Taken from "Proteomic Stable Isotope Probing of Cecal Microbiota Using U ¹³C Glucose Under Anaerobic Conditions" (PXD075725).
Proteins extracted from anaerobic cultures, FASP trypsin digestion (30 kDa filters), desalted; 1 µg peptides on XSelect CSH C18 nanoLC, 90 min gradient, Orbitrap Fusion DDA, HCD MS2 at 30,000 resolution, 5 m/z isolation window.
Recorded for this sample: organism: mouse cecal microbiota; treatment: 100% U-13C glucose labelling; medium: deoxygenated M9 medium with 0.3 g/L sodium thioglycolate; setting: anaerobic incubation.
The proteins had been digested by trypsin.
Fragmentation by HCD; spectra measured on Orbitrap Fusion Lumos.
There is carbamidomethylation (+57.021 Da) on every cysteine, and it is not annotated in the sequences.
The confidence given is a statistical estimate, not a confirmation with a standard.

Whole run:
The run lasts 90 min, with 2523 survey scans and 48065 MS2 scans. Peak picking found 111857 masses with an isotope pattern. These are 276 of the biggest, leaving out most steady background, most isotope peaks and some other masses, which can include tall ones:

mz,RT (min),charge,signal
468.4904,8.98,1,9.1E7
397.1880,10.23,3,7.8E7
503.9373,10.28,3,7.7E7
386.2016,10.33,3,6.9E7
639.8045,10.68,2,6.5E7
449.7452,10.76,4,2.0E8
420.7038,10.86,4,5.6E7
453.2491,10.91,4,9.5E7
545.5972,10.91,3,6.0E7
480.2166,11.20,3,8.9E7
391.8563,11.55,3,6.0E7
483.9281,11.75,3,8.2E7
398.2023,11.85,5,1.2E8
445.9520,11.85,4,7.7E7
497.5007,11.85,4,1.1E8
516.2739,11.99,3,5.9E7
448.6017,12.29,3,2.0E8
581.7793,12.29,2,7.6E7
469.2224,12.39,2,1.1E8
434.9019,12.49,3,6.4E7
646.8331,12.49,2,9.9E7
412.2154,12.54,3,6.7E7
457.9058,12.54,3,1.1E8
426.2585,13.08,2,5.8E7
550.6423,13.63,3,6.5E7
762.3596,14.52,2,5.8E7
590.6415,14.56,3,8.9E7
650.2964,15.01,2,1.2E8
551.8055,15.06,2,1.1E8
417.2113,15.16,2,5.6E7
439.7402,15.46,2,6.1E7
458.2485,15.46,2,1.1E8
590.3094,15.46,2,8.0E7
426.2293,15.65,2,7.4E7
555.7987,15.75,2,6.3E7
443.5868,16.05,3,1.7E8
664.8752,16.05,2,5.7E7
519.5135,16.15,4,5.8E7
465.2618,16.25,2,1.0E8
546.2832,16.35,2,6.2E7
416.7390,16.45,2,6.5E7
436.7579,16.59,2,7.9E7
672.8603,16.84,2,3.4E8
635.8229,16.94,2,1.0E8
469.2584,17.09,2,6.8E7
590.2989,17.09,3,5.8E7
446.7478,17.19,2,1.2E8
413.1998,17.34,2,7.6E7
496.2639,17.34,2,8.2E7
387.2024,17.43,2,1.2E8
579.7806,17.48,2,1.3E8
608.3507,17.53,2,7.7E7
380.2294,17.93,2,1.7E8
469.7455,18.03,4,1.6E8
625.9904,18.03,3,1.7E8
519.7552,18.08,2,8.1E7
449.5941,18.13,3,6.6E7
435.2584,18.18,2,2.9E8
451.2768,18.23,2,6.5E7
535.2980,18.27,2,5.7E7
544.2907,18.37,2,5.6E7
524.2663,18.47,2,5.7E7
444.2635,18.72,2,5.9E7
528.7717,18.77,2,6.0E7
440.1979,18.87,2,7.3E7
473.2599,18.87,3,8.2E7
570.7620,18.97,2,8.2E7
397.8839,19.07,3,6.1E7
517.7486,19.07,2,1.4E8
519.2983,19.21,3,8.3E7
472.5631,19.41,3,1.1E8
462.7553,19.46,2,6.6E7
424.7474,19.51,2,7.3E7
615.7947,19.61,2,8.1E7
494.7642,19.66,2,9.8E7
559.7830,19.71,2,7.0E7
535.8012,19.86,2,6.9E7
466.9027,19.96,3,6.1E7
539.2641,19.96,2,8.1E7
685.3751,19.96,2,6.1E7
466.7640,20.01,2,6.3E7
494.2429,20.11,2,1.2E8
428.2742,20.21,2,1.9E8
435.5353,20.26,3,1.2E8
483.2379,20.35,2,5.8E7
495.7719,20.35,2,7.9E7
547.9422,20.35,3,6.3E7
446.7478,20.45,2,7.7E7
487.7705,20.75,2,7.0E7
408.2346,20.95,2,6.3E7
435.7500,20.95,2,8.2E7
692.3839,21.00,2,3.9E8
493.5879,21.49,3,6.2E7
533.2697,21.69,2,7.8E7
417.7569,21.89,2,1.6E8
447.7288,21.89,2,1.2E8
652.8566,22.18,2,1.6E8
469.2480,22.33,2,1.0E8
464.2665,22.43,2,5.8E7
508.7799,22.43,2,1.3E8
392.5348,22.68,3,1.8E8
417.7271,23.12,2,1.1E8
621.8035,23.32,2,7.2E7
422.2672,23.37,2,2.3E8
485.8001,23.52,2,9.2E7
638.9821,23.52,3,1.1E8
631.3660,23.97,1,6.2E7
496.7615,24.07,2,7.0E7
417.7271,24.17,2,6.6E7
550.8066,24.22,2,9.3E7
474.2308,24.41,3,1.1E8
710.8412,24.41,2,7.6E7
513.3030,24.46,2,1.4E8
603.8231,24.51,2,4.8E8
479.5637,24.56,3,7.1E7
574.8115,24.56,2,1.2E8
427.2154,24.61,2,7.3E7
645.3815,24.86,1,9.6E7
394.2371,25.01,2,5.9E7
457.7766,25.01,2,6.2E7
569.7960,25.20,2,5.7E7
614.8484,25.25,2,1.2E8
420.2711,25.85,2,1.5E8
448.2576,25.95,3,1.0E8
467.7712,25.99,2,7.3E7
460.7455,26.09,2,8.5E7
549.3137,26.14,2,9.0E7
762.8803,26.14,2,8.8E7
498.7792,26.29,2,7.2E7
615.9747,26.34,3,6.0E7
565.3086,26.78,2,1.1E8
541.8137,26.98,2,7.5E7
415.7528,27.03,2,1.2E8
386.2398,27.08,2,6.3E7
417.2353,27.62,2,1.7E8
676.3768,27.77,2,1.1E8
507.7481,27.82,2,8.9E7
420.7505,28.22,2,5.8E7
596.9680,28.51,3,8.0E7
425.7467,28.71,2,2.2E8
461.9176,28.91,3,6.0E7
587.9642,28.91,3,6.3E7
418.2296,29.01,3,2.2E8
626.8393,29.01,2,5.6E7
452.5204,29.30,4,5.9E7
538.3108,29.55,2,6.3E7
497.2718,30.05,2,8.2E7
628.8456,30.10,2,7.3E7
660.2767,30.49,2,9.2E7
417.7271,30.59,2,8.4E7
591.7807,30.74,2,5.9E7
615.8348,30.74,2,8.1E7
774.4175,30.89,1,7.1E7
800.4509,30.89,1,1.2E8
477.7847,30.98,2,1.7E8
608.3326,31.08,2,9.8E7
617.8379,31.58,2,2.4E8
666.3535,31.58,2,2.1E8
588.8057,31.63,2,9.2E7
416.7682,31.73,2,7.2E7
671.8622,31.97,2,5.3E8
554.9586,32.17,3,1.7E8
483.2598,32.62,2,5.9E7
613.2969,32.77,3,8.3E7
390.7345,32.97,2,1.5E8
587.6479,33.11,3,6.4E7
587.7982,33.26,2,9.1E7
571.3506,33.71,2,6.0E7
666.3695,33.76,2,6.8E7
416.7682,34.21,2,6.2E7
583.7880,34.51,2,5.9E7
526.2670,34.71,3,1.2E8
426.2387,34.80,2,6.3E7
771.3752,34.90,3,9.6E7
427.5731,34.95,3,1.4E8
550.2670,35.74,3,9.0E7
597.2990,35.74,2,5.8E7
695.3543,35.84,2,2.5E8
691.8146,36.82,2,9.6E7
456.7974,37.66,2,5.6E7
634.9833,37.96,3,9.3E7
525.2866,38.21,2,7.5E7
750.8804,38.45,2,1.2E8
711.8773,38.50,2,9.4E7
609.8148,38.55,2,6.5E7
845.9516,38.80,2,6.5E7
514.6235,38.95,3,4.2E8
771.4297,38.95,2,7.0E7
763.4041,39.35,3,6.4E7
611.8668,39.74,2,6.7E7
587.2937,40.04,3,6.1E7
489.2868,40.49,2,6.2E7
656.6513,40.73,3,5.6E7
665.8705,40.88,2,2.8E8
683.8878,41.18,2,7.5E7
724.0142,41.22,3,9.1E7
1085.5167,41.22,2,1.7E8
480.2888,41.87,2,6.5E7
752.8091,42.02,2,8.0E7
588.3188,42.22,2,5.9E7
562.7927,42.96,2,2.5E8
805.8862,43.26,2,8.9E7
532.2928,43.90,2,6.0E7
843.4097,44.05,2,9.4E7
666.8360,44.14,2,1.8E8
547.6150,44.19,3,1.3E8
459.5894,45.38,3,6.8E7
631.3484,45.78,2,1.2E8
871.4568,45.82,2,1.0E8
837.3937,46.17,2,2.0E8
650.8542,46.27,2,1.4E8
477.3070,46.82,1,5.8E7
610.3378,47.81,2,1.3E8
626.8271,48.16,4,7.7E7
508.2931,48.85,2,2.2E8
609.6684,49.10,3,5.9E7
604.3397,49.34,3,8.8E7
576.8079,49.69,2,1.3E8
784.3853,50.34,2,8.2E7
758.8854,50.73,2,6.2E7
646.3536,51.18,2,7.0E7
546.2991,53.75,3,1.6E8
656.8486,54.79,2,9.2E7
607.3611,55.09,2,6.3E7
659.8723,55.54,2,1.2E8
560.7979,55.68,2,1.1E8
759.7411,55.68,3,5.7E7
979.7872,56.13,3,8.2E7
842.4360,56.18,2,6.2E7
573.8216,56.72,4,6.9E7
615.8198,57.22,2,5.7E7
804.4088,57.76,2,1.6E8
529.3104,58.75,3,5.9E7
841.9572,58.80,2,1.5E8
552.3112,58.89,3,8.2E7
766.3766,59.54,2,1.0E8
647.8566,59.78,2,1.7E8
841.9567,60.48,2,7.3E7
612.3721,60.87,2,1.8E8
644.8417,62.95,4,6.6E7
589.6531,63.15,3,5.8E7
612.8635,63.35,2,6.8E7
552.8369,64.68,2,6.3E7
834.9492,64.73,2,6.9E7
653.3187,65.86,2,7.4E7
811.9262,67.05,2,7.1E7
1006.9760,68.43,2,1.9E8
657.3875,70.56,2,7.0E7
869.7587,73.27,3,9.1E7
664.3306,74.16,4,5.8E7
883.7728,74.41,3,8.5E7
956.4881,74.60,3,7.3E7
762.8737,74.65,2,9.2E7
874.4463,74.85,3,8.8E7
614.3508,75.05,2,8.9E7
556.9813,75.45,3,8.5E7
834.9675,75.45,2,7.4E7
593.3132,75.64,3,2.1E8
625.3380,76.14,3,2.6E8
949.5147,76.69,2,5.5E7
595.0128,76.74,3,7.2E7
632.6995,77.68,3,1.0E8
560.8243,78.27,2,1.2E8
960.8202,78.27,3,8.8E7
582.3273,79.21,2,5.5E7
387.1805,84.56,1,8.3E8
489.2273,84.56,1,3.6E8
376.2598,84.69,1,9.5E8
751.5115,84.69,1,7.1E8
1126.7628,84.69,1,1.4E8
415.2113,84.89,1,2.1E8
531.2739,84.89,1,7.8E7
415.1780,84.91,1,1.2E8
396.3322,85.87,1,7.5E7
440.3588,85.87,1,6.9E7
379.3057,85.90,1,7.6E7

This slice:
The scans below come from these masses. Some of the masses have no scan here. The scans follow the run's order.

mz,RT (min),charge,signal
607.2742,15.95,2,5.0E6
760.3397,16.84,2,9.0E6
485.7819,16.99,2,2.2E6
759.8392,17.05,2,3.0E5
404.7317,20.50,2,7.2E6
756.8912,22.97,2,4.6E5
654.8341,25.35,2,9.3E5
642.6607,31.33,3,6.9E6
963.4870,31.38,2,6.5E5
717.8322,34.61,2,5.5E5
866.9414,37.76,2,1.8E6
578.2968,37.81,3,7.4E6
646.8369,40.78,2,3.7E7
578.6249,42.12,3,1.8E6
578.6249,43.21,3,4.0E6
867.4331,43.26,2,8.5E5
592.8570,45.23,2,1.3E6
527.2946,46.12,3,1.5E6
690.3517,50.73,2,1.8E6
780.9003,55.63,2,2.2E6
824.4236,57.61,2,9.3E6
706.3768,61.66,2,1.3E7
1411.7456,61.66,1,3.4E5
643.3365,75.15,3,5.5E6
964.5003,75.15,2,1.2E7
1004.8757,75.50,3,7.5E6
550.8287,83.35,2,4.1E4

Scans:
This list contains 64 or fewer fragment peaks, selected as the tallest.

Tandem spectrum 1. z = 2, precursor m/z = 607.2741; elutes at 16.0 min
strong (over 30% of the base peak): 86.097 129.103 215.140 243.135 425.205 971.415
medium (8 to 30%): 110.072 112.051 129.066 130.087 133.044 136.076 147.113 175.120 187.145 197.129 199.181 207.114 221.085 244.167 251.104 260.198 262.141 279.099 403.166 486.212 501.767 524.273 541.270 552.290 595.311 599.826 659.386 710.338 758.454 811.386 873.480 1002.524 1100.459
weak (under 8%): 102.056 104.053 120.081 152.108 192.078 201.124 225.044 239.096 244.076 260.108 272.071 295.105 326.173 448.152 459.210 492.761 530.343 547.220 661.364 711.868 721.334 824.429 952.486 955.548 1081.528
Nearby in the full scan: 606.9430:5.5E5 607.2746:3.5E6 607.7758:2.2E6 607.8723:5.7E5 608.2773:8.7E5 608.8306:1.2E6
Putative peptide: LECTDAVYDK (prob. 99%)
Assigned peaks:
m/z 86.10: Imm-L/I
m/z 102.06: Imm-E
m/z 129.10: y1-18
m/z 130.09: y1-17
m/z 133.04: Imm-C(cam)
m/z 136.08: Imm-Y
m/z 147.11: y1
m/z 215.14: a2
m/z 243.14: b2
m/z 251.10: internal-YD-28
m/z 262.14: y2
m/z 279.10: internal-YD
m/z 403.17: b3
m/z 425.21: y3
m/z 448.15: internal-CTDA
m/z 486.21: y8^2+
m/z 524.27: y4
m/z 595.31: y5
m/z 710.34: y6
m/z 811.39: y7
m/z 971.42: y8
m/z 1100.46: y9

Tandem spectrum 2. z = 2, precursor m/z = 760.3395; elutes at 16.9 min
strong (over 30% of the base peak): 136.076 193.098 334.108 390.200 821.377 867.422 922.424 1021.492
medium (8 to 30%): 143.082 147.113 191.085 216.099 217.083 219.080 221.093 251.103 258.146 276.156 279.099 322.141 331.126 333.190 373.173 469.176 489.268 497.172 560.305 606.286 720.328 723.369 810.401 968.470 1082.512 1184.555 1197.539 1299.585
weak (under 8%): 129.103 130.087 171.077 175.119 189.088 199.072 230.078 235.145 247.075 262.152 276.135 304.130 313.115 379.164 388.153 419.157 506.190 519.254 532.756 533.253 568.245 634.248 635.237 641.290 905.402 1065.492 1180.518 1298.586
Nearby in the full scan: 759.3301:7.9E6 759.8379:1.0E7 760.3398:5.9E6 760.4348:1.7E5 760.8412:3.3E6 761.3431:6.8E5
Putative peptide: GYTDNTGSYAVNEK with an M+1 precursor (prob. 99%)
Assigned peaks:
m/z 129.10: y1-18
m/z 130.09: y1-17
m/z 136.08: Imm-Y
m/z 147.11: y1
m/z 189.09: internal-TD-28
m/z 193.10: a2
m/z 199.07: internal-TD-18
m/z 216.10: internal-NT
m/z 217.08: internal-TD
m/z 221.09: b2
m/z 230.08: internal-DN
m/z 251.10: internal-SY
m/z 258.15: y2-18
m/z 276.16: y2
m/z 304.13: b3-18
m/z 313.12: internal-TDN-18
m/z 322.14: b3
m/z 331.13: internal-TDN
m/z 373.17: y3-17
m/z 379.16: internal-GSYA
m/z 390.20: y3
m/z 419.16: b4-18
m/z 489.27: y4
m/z 532.76: y10-18^2+
m/z 533.25: y10-17^2+
m/z 560.31: y5
m/z 634.25: b6-18
m/z 635.24: b6-17
m/z 641.29: y12-17^2+
m/z 723.37: y6
m/z 810.40: y7
m/z 867.42: y8
m/z 968.47: y9
m/z 1065.49: y10-17
m/z 1082.51: y10
m/z 1180.52: y11-17
m/z 1197.54: y11
m/z 1298.59: y12
m/z 1299.59: y12 iso1

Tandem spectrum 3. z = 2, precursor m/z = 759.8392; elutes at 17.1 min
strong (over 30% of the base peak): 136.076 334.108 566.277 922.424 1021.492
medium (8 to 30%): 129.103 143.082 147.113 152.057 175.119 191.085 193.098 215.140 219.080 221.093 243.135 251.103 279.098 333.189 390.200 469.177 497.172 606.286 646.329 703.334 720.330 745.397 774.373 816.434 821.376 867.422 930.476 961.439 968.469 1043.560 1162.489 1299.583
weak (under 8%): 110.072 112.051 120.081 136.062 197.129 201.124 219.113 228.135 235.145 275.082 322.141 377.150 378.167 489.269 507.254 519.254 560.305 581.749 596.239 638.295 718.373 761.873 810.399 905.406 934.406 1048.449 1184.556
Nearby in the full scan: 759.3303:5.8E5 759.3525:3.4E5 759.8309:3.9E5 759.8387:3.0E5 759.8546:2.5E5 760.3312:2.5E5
Putative peptide: GYTDNTGSYAVNEK (prob. 99%)
Assigned peaks:
m/z 129.10: y1-18
m/z 136.08: Imm-Y
m/z 147.11: y1
m/z 193.10: a2
m/z 221.09: b2
m/z 322.14: b3
m/z 390.20: y3
m/z 489.27: y4
m/z 560.31: y5
m/z 810.40: y7
m/z 867.42: y8
m/z 968.47: y9
Probable second peptide in the scan: SMDYVTTNSGEASR [z=2] - y1 175.12, b2 219.08, y3 333.19, b3 334.11, b4 497.17, y5 519.25, b5 596.24, y6 606.29, y7 720.33, y8 821.38, y9 922.42, y10 1021.49, y11 1184.56, y12 1299.58

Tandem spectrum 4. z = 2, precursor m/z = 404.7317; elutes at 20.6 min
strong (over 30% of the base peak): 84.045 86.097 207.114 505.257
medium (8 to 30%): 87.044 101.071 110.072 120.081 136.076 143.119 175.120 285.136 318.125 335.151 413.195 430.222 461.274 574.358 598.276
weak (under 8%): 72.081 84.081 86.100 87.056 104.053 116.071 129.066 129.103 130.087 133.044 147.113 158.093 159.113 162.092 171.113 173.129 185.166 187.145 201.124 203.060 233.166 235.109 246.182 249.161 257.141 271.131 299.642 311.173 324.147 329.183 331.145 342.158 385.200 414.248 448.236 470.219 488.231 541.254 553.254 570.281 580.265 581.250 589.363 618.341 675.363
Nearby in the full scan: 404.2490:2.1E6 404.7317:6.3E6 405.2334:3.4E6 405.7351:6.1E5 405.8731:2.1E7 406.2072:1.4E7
Putative peptide: SFLGGTVK (prob. 35%)
Assigned peaks:
m/z 72.08: Imm-V
m/z 84.08: Imm-K-17
m/z 86.10: Imm-L/I
m/z 120.08: Imm-F
m/z 129.10: y1-18
m/z 130.09: y1-17
m/z 147.11: y1
m/z 207.11: a2
m/z 235.11: b2
m/z 246.18: y2
m/z 329.18: internal-LGGT
m/z 461.27: y5
m/z 574.36: y6

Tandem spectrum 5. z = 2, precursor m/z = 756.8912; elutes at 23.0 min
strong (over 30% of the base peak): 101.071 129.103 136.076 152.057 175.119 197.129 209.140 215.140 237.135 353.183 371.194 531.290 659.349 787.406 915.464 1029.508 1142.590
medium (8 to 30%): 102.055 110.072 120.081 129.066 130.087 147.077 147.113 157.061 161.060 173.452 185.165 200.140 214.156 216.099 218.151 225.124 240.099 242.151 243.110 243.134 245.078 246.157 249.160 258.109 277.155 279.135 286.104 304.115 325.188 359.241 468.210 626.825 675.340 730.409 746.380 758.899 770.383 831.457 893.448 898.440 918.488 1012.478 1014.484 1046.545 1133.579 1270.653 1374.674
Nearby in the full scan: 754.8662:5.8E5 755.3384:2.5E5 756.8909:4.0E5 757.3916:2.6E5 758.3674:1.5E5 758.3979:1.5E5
Putative peptide: ELQLNQQQGDIAR (prob. 99%)
Assigned peaks:
m/z 101.07: Imm-Q
m/z 102.06: a1
m/z 175.12: y1
m/z 214.16: internal-LQ-28
m/z 215.14: a2
m/z 225.12: b2-18
m/z 242.15: internal-LQ
m/z 243.11: internal-NQ
m/z 243.13: b2
m/z 246.16: y2
m/z 353.18: b3-18
m/z 359.24: y3
m/z 371.19: b3
m/z 531.29: y5
m/z 626.83: y11-18^2+
m/z 659.35: y6
m/z 770.38: y7-17
m/z 787.41: y7
m/z 898.44: y8-17
m/z 915.46: y8
m/z 1012.48: y9-17
m/z 1029.51: y9
m/z 1142.59: y10
m/z 1270.65: y11

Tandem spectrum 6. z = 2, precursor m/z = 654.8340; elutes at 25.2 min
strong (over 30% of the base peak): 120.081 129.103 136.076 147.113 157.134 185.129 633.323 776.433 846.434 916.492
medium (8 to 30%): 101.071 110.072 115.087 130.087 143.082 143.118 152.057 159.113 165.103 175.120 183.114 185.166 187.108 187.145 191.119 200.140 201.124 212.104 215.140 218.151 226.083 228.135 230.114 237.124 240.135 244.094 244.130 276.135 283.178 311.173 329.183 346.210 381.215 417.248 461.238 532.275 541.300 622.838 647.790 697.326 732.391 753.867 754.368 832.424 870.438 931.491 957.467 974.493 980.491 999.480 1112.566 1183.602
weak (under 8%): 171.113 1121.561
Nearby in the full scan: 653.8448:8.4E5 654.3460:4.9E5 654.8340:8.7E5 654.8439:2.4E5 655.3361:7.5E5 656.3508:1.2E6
Putative peptide: AASVGM[Oxidation]PYVIER (prob. 99%)
Assigned peaks:
m/z 115.09: a2
m/z 136.08: Imm-Y
m/z 143.08: b2
m/z 175.12: y1
m/z 212.10: b3-18
m/z 230.11: b3
m/z 244.13: internal-SVG
m/z 311.17: b4-18
m/z 329.18: b4
m/z 417.25: y3
m/z 622.84: parent-64^2+
m/z 776.43: y6
m/z 916.49: y8-64
m/z 980.49: y8

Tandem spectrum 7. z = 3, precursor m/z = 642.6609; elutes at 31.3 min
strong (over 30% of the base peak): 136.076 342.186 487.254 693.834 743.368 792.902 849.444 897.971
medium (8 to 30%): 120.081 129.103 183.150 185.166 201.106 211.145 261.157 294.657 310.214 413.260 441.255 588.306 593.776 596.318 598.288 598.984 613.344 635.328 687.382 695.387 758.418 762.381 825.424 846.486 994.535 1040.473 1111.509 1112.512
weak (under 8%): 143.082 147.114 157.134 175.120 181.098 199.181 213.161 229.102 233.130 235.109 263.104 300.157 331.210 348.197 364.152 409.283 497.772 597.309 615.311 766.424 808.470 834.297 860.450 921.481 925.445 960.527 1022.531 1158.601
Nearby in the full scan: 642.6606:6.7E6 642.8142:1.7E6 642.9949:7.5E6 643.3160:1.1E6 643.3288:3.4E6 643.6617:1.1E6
Putative peptide: MPLVVTVNNSAPDCRPR (prob. 99%)
Assigned peaks:
m/z 175.12: y1
m/z 183.15: internal-PL-28
m/z 185.17: internal-LV-28
m/z 201.11: a2
m/z 211.15: internal-PL
m/z 213.16: internal-LV
m/z 229.10: b2
m/z 294.66: y4^2+
m/z 310.21: internal-PLV
m/z 342.19: b3
m/z 409.28: internal-PLVV
m/z 413.26: a4
m/z 441.26: b4
m/z 588.31: y4
m/z 593.78: y10^2+
m/z 598.98: y16^3+
m/z 693.83: y12^2+
m/z 743.37: y13^2+
m/z 792.90: y14^2+
m/z 849.44: y15^2+
m/z 897.97: y16^2+

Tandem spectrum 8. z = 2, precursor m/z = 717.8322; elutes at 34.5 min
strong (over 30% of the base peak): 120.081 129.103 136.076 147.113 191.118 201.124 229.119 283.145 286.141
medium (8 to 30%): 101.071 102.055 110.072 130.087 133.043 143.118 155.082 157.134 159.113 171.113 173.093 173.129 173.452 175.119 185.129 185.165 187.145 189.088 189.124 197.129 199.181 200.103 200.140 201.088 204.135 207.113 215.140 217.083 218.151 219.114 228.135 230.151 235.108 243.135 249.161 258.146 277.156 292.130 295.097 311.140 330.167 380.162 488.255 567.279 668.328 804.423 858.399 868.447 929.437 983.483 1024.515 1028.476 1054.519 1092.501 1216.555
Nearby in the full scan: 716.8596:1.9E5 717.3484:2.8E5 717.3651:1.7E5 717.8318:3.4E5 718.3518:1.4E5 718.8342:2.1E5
Putative peptide: FASTCSLTFSDAK (prob. 99%)
Assigned peaks:
m/z 120.08: Imm-F
m/z 129.10: y1-18
m/z 130.09: y1-17
m/z 133.04: Imm-C(cam)
m/z 147.11: y1
m/z 191.12: a2
m/z 200.14: y2-18
m/z 201.12: y2-17
m/z 218.15: y2
m/z 219.11: b2
m/z 567.28: y5
m/z 668.33: y6
m/z 868.45: y8
m/z 1028.48: y9
m/z 1216.56: y11

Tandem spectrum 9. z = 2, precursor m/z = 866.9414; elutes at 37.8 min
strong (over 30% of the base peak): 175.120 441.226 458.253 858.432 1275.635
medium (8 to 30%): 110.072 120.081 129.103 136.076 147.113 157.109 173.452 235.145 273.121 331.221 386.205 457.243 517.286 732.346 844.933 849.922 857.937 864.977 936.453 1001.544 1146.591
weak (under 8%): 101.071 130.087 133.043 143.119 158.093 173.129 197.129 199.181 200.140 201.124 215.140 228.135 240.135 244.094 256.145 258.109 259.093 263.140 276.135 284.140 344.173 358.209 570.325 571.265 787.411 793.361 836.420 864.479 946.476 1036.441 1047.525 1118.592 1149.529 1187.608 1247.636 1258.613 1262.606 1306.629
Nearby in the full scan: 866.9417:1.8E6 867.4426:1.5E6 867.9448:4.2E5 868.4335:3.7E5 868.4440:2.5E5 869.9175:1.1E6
Putative peptide: RFQNGETITVEPWR (prob. 99%)
Assigned peaks:
m/z 101.07: Imm-Q
m/z 120.08: Imm-F
m/z 157.11: y1-18
m/z 158.09: y1-17
m/z 173.13: internal-TV-28
m/z 175.12: y1
m/z 197.13: internal-TI-18
m/z 201.12: internal-TV
m/z 215.14: internal-TI
m/z 256.15: internal-PW-28
m/z 276.14: internal-FQ
m/z 284.14: internal-PW
m/z 344.17: y2-17
m/z 441.23: y3-17
m/z 458.25: y3
m/z 732.35: b6
m/z 787.41: y6
m/z 857.94: parent-18^2+
m/z 858.43: parent-17^2+
m/z 946.48: b8
m/z 1001.54: y8
m/z 1047.53: b9
m/z 1118.59: a10
m/z 1146.59: b10
m/z 1187.61: y10
m/z 1247.64: a11
m/z 1258.61: b11-17
m/z 1275.64: b11

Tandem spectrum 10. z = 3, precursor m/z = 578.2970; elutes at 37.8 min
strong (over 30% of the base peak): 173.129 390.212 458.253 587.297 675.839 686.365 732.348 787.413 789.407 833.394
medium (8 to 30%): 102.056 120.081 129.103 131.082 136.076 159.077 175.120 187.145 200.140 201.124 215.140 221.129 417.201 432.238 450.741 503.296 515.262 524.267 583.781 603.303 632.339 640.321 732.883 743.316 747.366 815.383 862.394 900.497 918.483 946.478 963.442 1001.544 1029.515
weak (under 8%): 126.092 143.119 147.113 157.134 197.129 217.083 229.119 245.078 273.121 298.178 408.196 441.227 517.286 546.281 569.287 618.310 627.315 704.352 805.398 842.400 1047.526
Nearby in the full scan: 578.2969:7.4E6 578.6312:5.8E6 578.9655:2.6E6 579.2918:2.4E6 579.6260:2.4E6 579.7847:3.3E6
Same neutral mass as scan 9, in a different charge state and at about the same time. Recurring here: that scan's b6, b8, b9, y1, y3, y6 and y8.
Putative peptide: RFQNGETITVEPWR (prob. 99%)
Assigned peaks:
m/z 102.06: Imm-E
m/z 120.08: Imm-F
m/z 173.13: internal-TV-28
m/z 175.12: y1
m/z 187.15: internal-TI-28
m/z 197.13: internal-TI-18
m/z 201.12: internal-TV
m/z 215.14: internal-TI
m/z 229.12: internal-VE
m/z 408.20: b7-18^2+
m/z 417.20: b7^2+
m/z 432.24: b3
m/z 441.23: y3-17
m/z 458.25: y3
m/z 515.26: b9-18^2+
m/z 524.27: b9^2+
m/z 546.28: b4
m/z 569.29: y4-18
m/z 587.30: y4
m/z 603.30: b5
m/z 686.37: y5
m/z 704.35: a6
m/z 732.35: b6
m/z 787.41: y6
m/z 805.40: a7
m/z 815.38: b7-18
m/z 833.39: b7
m/z 900.50: y7
m/z 918.48: a8
m/z 946.48: b8
m/z 1001.54: y8
m/z 1029.52: b9-18
m/z 1047.53: b9

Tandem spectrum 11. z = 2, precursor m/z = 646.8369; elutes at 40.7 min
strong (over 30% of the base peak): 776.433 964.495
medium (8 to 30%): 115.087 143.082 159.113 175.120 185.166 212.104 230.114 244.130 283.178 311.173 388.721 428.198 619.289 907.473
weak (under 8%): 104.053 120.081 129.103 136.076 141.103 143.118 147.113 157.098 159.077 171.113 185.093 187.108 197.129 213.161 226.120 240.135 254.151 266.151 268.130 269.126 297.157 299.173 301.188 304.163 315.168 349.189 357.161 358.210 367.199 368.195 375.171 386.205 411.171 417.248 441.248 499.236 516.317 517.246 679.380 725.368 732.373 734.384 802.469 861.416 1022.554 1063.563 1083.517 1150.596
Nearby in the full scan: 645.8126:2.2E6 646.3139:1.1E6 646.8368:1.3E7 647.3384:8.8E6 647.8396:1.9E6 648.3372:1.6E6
Compared with scan 6, the neutral mass is about 15.99 Da lighter. Shared peaks include that scan's b2, b3, y1, y3 and y6. Moved by the same mass: that scan's y8 to 964.50.
Putative peptide: AASVGMPYVIER (prob. 99%)
Assigned peaks:
m/z 104.05: Imm-M
m/z 115.09: a2
m/z 129.10: internal-VG-28
m/z 136.08: Imm-Y
m/z 143.08: b2
m/z 157.10: internal-VG
m/z 159.08: internal-AS
m/z 159.11: internal-SV-28
m/z 175.12: y1
m/z 185.17: internal-VI-28
m/z 187.11: internal-SV
m/z 212.10: b3-18
m/z 213.16: internal-VI
m/z 226.12: internal-SVG-18
m/z 230.11: b3
m/z 244.13: internal-SVG
m/z 304.16: y2
m/z 311.17: b4-18
m/z 315.17: internal-ASVG
m/z 358.21: a5
m/z 368.20: b5-18
m/z 375.17: internal-SVGM
m/z 386.21: b5
m/z 388.72: y6^2+
m/z 417.25: y3
m/z 499.24: b6-18
m/z 516.32: y4
m/z 517.25: b6
m/z 679.38: y5
m/z 776.43: y6
m/z 907.47: y7
m/z 964.50: y8
m/z 1063.56: y9
m/z 1150.60: y10

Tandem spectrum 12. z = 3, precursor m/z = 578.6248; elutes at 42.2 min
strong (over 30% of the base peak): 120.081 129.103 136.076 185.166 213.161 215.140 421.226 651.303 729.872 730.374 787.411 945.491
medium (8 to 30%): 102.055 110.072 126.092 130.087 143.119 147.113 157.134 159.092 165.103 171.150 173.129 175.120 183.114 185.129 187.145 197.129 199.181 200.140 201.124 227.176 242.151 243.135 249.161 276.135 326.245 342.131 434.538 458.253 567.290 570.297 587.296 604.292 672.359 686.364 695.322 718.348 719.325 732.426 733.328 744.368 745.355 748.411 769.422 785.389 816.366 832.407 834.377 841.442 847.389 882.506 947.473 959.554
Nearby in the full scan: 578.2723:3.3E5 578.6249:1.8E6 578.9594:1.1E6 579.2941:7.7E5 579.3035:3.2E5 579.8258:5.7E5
Compared with scan 10, the neutral mass is about 0.98 Da heavier. The peaks in common include that scan's y1, y3, y4, y5 and y6. Shifted by that mass: scan 10's b5 to 604.29, b6 to 733.33, b7 to 834.38.
Putative peptide: RFQN[Deamidated]GETITVEPWR (prob. 95%); alternatively RFQ[Deamidated]NGETITVEPWR (prob. 5%)
Too few site-determining ions to place the modification firmly.
Assigned peaks (first sequence):
m/z 102.06: Imm-E
m/z 120.08: Imm-F
m/z 159.09: Imm-W
m/z 175.12: y1
m/z 458.25: y3
m/z 587.30: y4
m/z 604.29: b5
m/z 686.36: y5
m/z 733.33: b6
m/z 787.41: y6
m/z 816.37: b7-18
m/z 834.38: b7

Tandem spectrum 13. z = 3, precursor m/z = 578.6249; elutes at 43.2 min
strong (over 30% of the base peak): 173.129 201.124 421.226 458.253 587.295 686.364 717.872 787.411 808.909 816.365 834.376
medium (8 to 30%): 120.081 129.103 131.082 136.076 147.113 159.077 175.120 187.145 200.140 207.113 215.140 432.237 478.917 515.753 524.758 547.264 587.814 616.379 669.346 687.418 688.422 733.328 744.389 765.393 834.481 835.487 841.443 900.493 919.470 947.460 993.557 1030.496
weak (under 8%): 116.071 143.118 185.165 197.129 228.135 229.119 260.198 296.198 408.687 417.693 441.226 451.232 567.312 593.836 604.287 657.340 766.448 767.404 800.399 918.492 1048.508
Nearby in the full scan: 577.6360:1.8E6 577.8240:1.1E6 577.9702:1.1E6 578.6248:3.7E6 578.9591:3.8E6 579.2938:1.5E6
Same precursor as scan 12. The peaks in common include scan 12's b5, b6, b7, y1, y3, y4, y5 and y6.
Putative peptide: RFQN[Deamidated]GETITVEPWR (prob. 99%)
Assigned peaks:
m/z 120.08: Imm-F
m/z 173.13: internal-TV-28
m/z 175.12: y1
m/z 187.15: internal-TI-28
m/z 197.13: internal-TI-18
m/z 201.12: internal-TV
m/z 215.14: internal-TI
m/z 229.12: internal-VE
m/z 408.69: b7-18^2+
m/z 417.69: b7^2+
m/z 432.24: b3
m/z 441.23: y3-17
m/z 458.25: y3
m/z 515.75: b9-18^2+
m/z 524.76: b9^2+
m/z 547.26: b4
m/z 587.30: y4
m/z 604.29: b5
m/z 686.36: y5
m/z 733.33: b6
m/z 787.41: y6
m/z 816.37: b7-18
m/z 834.38: b7
m/z 900.49: y7
m/z 919.47: a8
m/z 947.46: b8
m/z 1030.50: b9-18
m/z 1048.51: b9

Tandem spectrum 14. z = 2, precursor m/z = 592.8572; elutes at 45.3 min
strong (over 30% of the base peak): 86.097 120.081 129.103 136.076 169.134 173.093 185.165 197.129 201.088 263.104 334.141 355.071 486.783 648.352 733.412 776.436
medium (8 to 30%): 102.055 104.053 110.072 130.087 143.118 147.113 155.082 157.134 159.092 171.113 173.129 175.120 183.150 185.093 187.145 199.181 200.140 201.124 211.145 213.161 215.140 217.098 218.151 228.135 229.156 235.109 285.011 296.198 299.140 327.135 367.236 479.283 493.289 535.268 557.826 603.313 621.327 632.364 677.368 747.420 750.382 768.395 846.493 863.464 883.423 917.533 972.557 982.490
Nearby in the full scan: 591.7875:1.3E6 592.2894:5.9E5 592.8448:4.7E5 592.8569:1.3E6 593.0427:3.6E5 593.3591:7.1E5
Putative peptide: VIPVVASVAMAK (prob. 90%)
Assigned peaks:
m/z 86.10: Imm-L/I
m/z 104.05: Imm-M
m/z 129.10: y1-18
m/z 130.09: y1-17
m/z 147.11: y1
m/z 185.17: a2
m/z 200.14: y2-18
m/z 201.12: y2-17
m/z 213.16: b2
m/z 218.15: y2
m/z 296.20: internal-PVV
m/z 367.24: internal-PVVA
m/z 486.78: y10^2+
m/z 677.37: y7
m/z 776.44: y8
m/z 972.56: y10

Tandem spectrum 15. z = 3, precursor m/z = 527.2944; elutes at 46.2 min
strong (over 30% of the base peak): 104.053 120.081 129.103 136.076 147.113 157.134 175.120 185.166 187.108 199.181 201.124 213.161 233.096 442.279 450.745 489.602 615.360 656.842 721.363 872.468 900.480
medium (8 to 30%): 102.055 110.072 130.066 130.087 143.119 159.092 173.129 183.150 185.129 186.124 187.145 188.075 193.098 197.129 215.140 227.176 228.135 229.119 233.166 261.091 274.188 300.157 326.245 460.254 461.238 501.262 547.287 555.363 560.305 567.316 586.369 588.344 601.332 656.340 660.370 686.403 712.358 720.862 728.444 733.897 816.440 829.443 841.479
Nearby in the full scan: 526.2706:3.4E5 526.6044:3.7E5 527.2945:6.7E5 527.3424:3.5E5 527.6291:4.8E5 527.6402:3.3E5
Putative peptide: LPDAIGIPEEELRK (prob. 90%)
Assigned peaks:
m/z 102.06: Imm-E
m/z 129.10: y1-18
m/z 130.09: y1-17
m/z 147.11: y1
m/z 183.15: a2
m/z 450.75: y7^2+
m/z 489.60: y13^3+
m/z 567.32: b6
m/z 733.90: y13^2+
m/z 900.48: y7

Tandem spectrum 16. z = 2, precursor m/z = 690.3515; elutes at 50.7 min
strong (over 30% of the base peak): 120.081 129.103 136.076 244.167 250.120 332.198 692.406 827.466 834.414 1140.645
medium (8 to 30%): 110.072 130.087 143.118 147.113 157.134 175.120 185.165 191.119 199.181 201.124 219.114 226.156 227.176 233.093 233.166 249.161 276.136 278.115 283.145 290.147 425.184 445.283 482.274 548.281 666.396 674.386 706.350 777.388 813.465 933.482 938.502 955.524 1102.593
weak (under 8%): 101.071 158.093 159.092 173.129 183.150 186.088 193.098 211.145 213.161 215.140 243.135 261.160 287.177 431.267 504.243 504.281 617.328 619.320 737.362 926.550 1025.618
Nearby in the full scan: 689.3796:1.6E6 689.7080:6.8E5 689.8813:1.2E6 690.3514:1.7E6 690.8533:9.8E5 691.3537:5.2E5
Putative peptide: NYFQPIIVDDR (prob. 99%)
Assigned peaks:
m/z 101.07: Imm-Q
m/z 120.08: Imm-F
m/z 136.08: Imm-Y
m/z 158.09: y1-17
m/z 175.12: y1
m/z 250.12: a2
m/z 278.12: b2
m/z 290.15: y2
m/z 425.18: b3
m/z 504.24: y4
m/z 617.33: y5
m/z 827.47: y7
m/z 938.50: y8-17
m/z 955.52: y8
m/z 1102.59: y9

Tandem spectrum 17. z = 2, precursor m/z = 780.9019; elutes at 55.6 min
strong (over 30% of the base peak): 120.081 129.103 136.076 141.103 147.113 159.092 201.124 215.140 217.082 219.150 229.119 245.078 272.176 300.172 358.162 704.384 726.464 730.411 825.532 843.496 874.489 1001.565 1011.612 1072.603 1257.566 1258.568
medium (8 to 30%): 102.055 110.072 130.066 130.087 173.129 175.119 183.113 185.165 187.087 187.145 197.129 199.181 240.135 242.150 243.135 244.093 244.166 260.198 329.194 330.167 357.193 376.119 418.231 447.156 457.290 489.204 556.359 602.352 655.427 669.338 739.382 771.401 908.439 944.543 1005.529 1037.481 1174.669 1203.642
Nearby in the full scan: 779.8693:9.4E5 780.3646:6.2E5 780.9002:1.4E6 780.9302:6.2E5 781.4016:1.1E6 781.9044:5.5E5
Putative peptide: LDEMAGTIQNDILK (prob. 99%)
Assigned peaks:
m/z 102.06: Imm-E
m/z 129.10: y1-18
m/z 130.09: y1-17
m/z 147.11: y1
m/z 201.12: a2
m/z 229.12: b2
m/z 260.20: y2
m/z 330.17: a3
m/z 358.16: b3
m/z 376.12: internal-DEM
m/z 447.16: internal-DEMA
m/z 489.20: b4
m/z 602.35: y5
m/z 730.41: y6
m/z 843.50: y7
m/z 944.54: y8
m/z 1001.57: y9
m/z 1072.60: y10
m/z 1203.64: y11

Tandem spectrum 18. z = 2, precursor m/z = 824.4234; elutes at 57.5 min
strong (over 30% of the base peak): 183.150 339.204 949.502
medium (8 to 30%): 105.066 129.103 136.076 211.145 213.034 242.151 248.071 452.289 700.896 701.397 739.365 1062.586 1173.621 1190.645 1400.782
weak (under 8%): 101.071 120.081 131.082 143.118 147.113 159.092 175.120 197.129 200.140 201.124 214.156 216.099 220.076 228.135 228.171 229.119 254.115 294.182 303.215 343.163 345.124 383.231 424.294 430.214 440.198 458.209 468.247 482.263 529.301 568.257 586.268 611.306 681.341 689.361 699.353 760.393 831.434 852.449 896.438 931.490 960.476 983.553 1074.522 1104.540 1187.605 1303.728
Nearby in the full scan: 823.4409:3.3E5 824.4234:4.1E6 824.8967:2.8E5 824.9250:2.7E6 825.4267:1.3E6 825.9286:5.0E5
Putative peptide: SCPIQLPIGAESTFK (prob. 99%)
Assigned peaks:
m/z 101.07: Imm-Q
m/z 120.08: Imm-F
m/z 129.10: y1-18
m/z 147.11: y1
m/z 183.15: internal-PI-28
m/z 211.15: internal-PI
m/z 214.16: internal-IQ-28
m/z 220.08: a2
m/z 242.15: internal-IQ
m/z 248.07: b2
m/z 294.18: y2
m/z 339.20: internal-PIQ
m/z 345.12: b3
m/z 430.21: a4
m/z 440.20: b4-18
m/z 452.29: internal-PIQL
m/z 458.21: b4
m/z 468.25: internal-PIGAE
m/z 482.26: y4
m/z 568.26: b5-18
m/z 586.27: b5
m/z 611.31: y5
m/z 681.34: b6-18
m/z 699.35: b6
m/z 700.90: y13^2+
m/z 701.40: y13^2+ iso1
m/z 739.37: y7
m/z 852.45: y8
m/z 931.49: y9-18
m/z 949.50: y9
m/z 1062.59: y10
m/z 1173.62: y11-17
m/z 1190.65: y11
m/z 1303.73: y12
m/z 1400.78: y13

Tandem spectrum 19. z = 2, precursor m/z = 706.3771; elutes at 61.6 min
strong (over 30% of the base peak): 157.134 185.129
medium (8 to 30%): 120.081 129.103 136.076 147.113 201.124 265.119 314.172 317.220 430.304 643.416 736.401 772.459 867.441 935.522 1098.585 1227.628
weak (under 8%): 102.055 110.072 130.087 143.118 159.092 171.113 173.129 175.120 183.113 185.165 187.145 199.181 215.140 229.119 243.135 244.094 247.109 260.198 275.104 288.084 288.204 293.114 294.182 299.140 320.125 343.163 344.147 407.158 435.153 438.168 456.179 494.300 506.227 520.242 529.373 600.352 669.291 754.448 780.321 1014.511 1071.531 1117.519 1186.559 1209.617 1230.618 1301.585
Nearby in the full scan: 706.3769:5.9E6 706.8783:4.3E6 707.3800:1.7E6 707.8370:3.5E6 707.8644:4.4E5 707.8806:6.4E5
Putative peptide: AIEYYENVLGLK (prob. 99%)
Assigned peaks:
m/z 102.06: Imm-E
m/z 129.10: y1-18
m/z 130.09: y1-17
m/z 136.08: Imm-Y
m/z 143.12: internal-LG-28
m/z 147.11: y1
m/z 157.13: a2
m/z 171.11: internal-LG
m/z 185.13: b2
m/z 215.14: internal-IE-28
m/z 243.14: internal-IE
m/z 244.09: internal-EN
m/z 260.20: y2
m/z 265.12: internal-EY-28
m/z 275.10: internal-EY-18
m/z 293.11: internal-EY
m/z 314.17: b3
m/z 317.22: y3
m/z 343.16: internal-ENV
m/z 407.16: internal-YEN
m/z 430.30: y4
m/z 438.17: internal-EYY-18
m/z 456.18: internal-EYY
m/z 506.23: internal-YENV
m/z 529.37: y5
m/z 643.42: y6
m/z 754.45: y7-18
m/z 772.46: y7
m/z 935.52: y8
m/z 1098.59: y9
m/z 1209.62: y10-18
m/z 1227.63: y10

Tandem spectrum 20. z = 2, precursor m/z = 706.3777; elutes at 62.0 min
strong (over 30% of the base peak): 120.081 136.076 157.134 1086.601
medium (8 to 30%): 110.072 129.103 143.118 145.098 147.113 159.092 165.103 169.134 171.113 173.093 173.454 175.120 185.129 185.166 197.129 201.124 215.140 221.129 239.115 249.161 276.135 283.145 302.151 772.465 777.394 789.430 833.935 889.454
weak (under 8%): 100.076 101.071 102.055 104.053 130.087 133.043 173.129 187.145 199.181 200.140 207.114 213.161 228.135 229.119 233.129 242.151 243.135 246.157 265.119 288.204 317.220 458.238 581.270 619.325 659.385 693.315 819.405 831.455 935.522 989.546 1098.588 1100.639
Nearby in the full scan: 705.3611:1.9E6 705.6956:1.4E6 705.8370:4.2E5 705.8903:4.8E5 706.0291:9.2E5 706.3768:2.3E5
The same precursor as scan 19 and at about the same time. Recurring here: that scan's b2, y1, y3, y7, y8 and y9.
Putative peptide: AIEYYENVLGLK (prob. 99%)
Assigned peaks:
m/z 102.06: Imm-E
m/z 129.10: y1-18
m/z 130.09: y1-17
m/z 136.08: Imm-Y
m/z 147.11: y1
m/z 157.13: a2
m/z 185.13: b2
m/z 317.22: y3
m/z 772.47: y7
m/z 935.52: y8
m/z 1098.59: y9

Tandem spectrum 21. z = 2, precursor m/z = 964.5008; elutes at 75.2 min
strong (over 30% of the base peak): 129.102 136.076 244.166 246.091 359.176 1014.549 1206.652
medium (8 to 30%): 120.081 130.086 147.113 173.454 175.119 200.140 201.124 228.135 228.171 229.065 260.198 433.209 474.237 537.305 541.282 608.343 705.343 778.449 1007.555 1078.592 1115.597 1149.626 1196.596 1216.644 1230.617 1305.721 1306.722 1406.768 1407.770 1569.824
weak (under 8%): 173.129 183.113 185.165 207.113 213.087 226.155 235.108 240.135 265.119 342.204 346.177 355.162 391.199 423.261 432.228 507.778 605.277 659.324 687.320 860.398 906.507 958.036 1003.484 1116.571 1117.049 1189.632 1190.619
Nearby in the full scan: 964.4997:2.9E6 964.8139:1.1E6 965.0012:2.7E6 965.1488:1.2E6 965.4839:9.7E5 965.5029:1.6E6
Putative peptide: MNIYTVGAATQGLANYLK (prob. 99%)
Assigned peaks:
m/z 129.10: y1-18
m/z 130.09: y1-17
m/z 136.08: Imm-Y
m/z 147.11: y1
m/z 173.13: internal-TV-28
m/z 183.11: internal-TV-18
m/z 200.14: internal-NI-28
m/z 201.12: internal-TV
m/z 228.14: internal-NI
m/z 229.07: b2-17
m/z 246.09: b2
m/z 260.20: y2
m/z 265.12: internal-YT
m/z 359.18: b3
m/z 391.20: internal-NIY
m/z 423.26: y3
m/z 537.31: y4
m/z 605.28: b5-18
m/z 608.34: y5
m/z 778.45: y7
m/z 906.51: y8
m/z 1007.56: y9
m/z 1078.59: y10
m/z 1149.63: y11
m/z 1189.63: y12-17
m/z 1206.65: y12
m/z 1305.72: y13
m/z 1306.72: y13 iso1
m/z 1406.77: y14
m/z 1407.77: y14 iso1
m/z 1569.82: y15

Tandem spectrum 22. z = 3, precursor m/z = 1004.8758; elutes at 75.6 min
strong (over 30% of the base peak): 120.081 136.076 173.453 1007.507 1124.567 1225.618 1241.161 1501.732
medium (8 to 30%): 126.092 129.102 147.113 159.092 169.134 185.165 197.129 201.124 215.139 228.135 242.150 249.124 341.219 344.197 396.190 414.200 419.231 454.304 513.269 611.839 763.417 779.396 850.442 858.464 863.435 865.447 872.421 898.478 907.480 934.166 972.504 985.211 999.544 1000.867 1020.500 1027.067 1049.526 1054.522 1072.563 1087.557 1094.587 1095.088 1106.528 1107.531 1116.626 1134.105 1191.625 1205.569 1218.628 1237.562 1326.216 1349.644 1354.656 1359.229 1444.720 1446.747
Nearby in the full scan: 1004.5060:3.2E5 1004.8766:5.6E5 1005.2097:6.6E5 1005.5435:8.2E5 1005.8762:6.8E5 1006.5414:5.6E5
Putative peptide: no peptide assigned

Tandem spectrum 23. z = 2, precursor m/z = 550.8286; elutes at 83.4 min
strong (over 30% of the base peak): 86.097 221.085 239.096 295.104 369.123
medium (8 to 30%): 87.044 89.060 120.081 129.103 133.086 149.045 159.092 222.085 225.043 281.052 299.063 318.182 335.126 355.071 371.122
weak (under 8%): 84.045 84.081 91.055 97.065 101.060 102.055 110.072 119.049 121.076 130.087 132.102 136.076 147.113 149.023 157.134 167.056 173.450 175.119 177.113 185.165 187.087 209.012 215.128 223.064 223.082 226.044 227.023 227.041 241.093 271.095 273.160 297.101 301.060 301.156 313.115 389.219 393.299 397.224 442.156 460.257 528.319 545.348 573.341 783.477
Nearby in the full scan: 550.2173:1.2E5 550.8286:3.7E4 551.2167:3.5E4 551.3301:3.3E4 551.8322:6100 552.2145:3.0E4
Putative peptide: IGFLAAPLWL (prob. 40%)
Assigned peaks:
m/z 86.10: Imm-L/I
m/z 120.08: Imm-F
m/z 132.10: y1
m/z 159.09: Imm-W
m/z 318.18: b3
m/z 528.32: y4
m/z 545.35: a6
m/z 573.34: b6
m/z 783.48: b8

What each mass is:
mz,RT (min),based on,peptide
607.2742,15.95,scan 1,LECTDAVYDK
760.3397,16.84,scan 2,GYTDNTGSYAVNEK with an M+1 precursor
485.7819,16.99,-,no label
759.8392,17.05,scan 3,GYTDNTGSYAVNEK
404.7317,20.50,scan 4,SFLGGTVK (only a guess)
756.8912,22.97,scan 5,ELQLNQQQGDIAR
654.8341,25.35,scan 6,AASVGM[Oxidation]PYVIER
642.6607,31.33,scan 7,MPLVVTVNNSAPDCRPR
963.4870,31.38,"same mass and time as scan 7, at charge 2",MPLVVTVNNSAPDCRPR
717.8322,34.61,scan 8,FASTCSLTFSDAK
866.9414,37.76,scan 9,RFQNGETITVEPWR
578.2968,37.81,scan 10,RFQNGETITVEPWR
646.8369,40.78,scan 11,AASVGMPYVIER
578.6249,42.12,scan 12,RFQN[Deamidated]GETITVEPWR (site uncertain)
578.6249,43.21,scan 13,RFQN[Deamidated]GETITVEPWR
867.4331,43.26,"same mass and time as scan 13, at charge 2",RFQN[Deamidated]GETITVEPWR
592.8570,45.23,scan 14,VIPVVASVAMAK
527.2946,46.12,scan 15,LPDAIGIPEEELRK
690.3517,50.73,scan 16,NYFQPIIVDDR
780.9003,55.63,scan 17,LDEMAGTIQNDILK
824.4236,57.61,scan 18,SCPIQLPIGAESTFK
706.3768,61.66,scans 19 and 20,AIEYYENVLGLK
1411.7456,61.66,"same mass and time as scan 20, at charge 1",AIEYYENVLGLK
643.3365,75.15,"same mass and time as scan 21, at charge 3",MNIYTVGAATQGLANYLK
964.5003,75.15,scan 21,MNIYTVGAATQGLANYLK
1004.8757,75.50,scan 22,no label
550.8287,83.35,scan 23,IGFLAAPLWL (only a guess)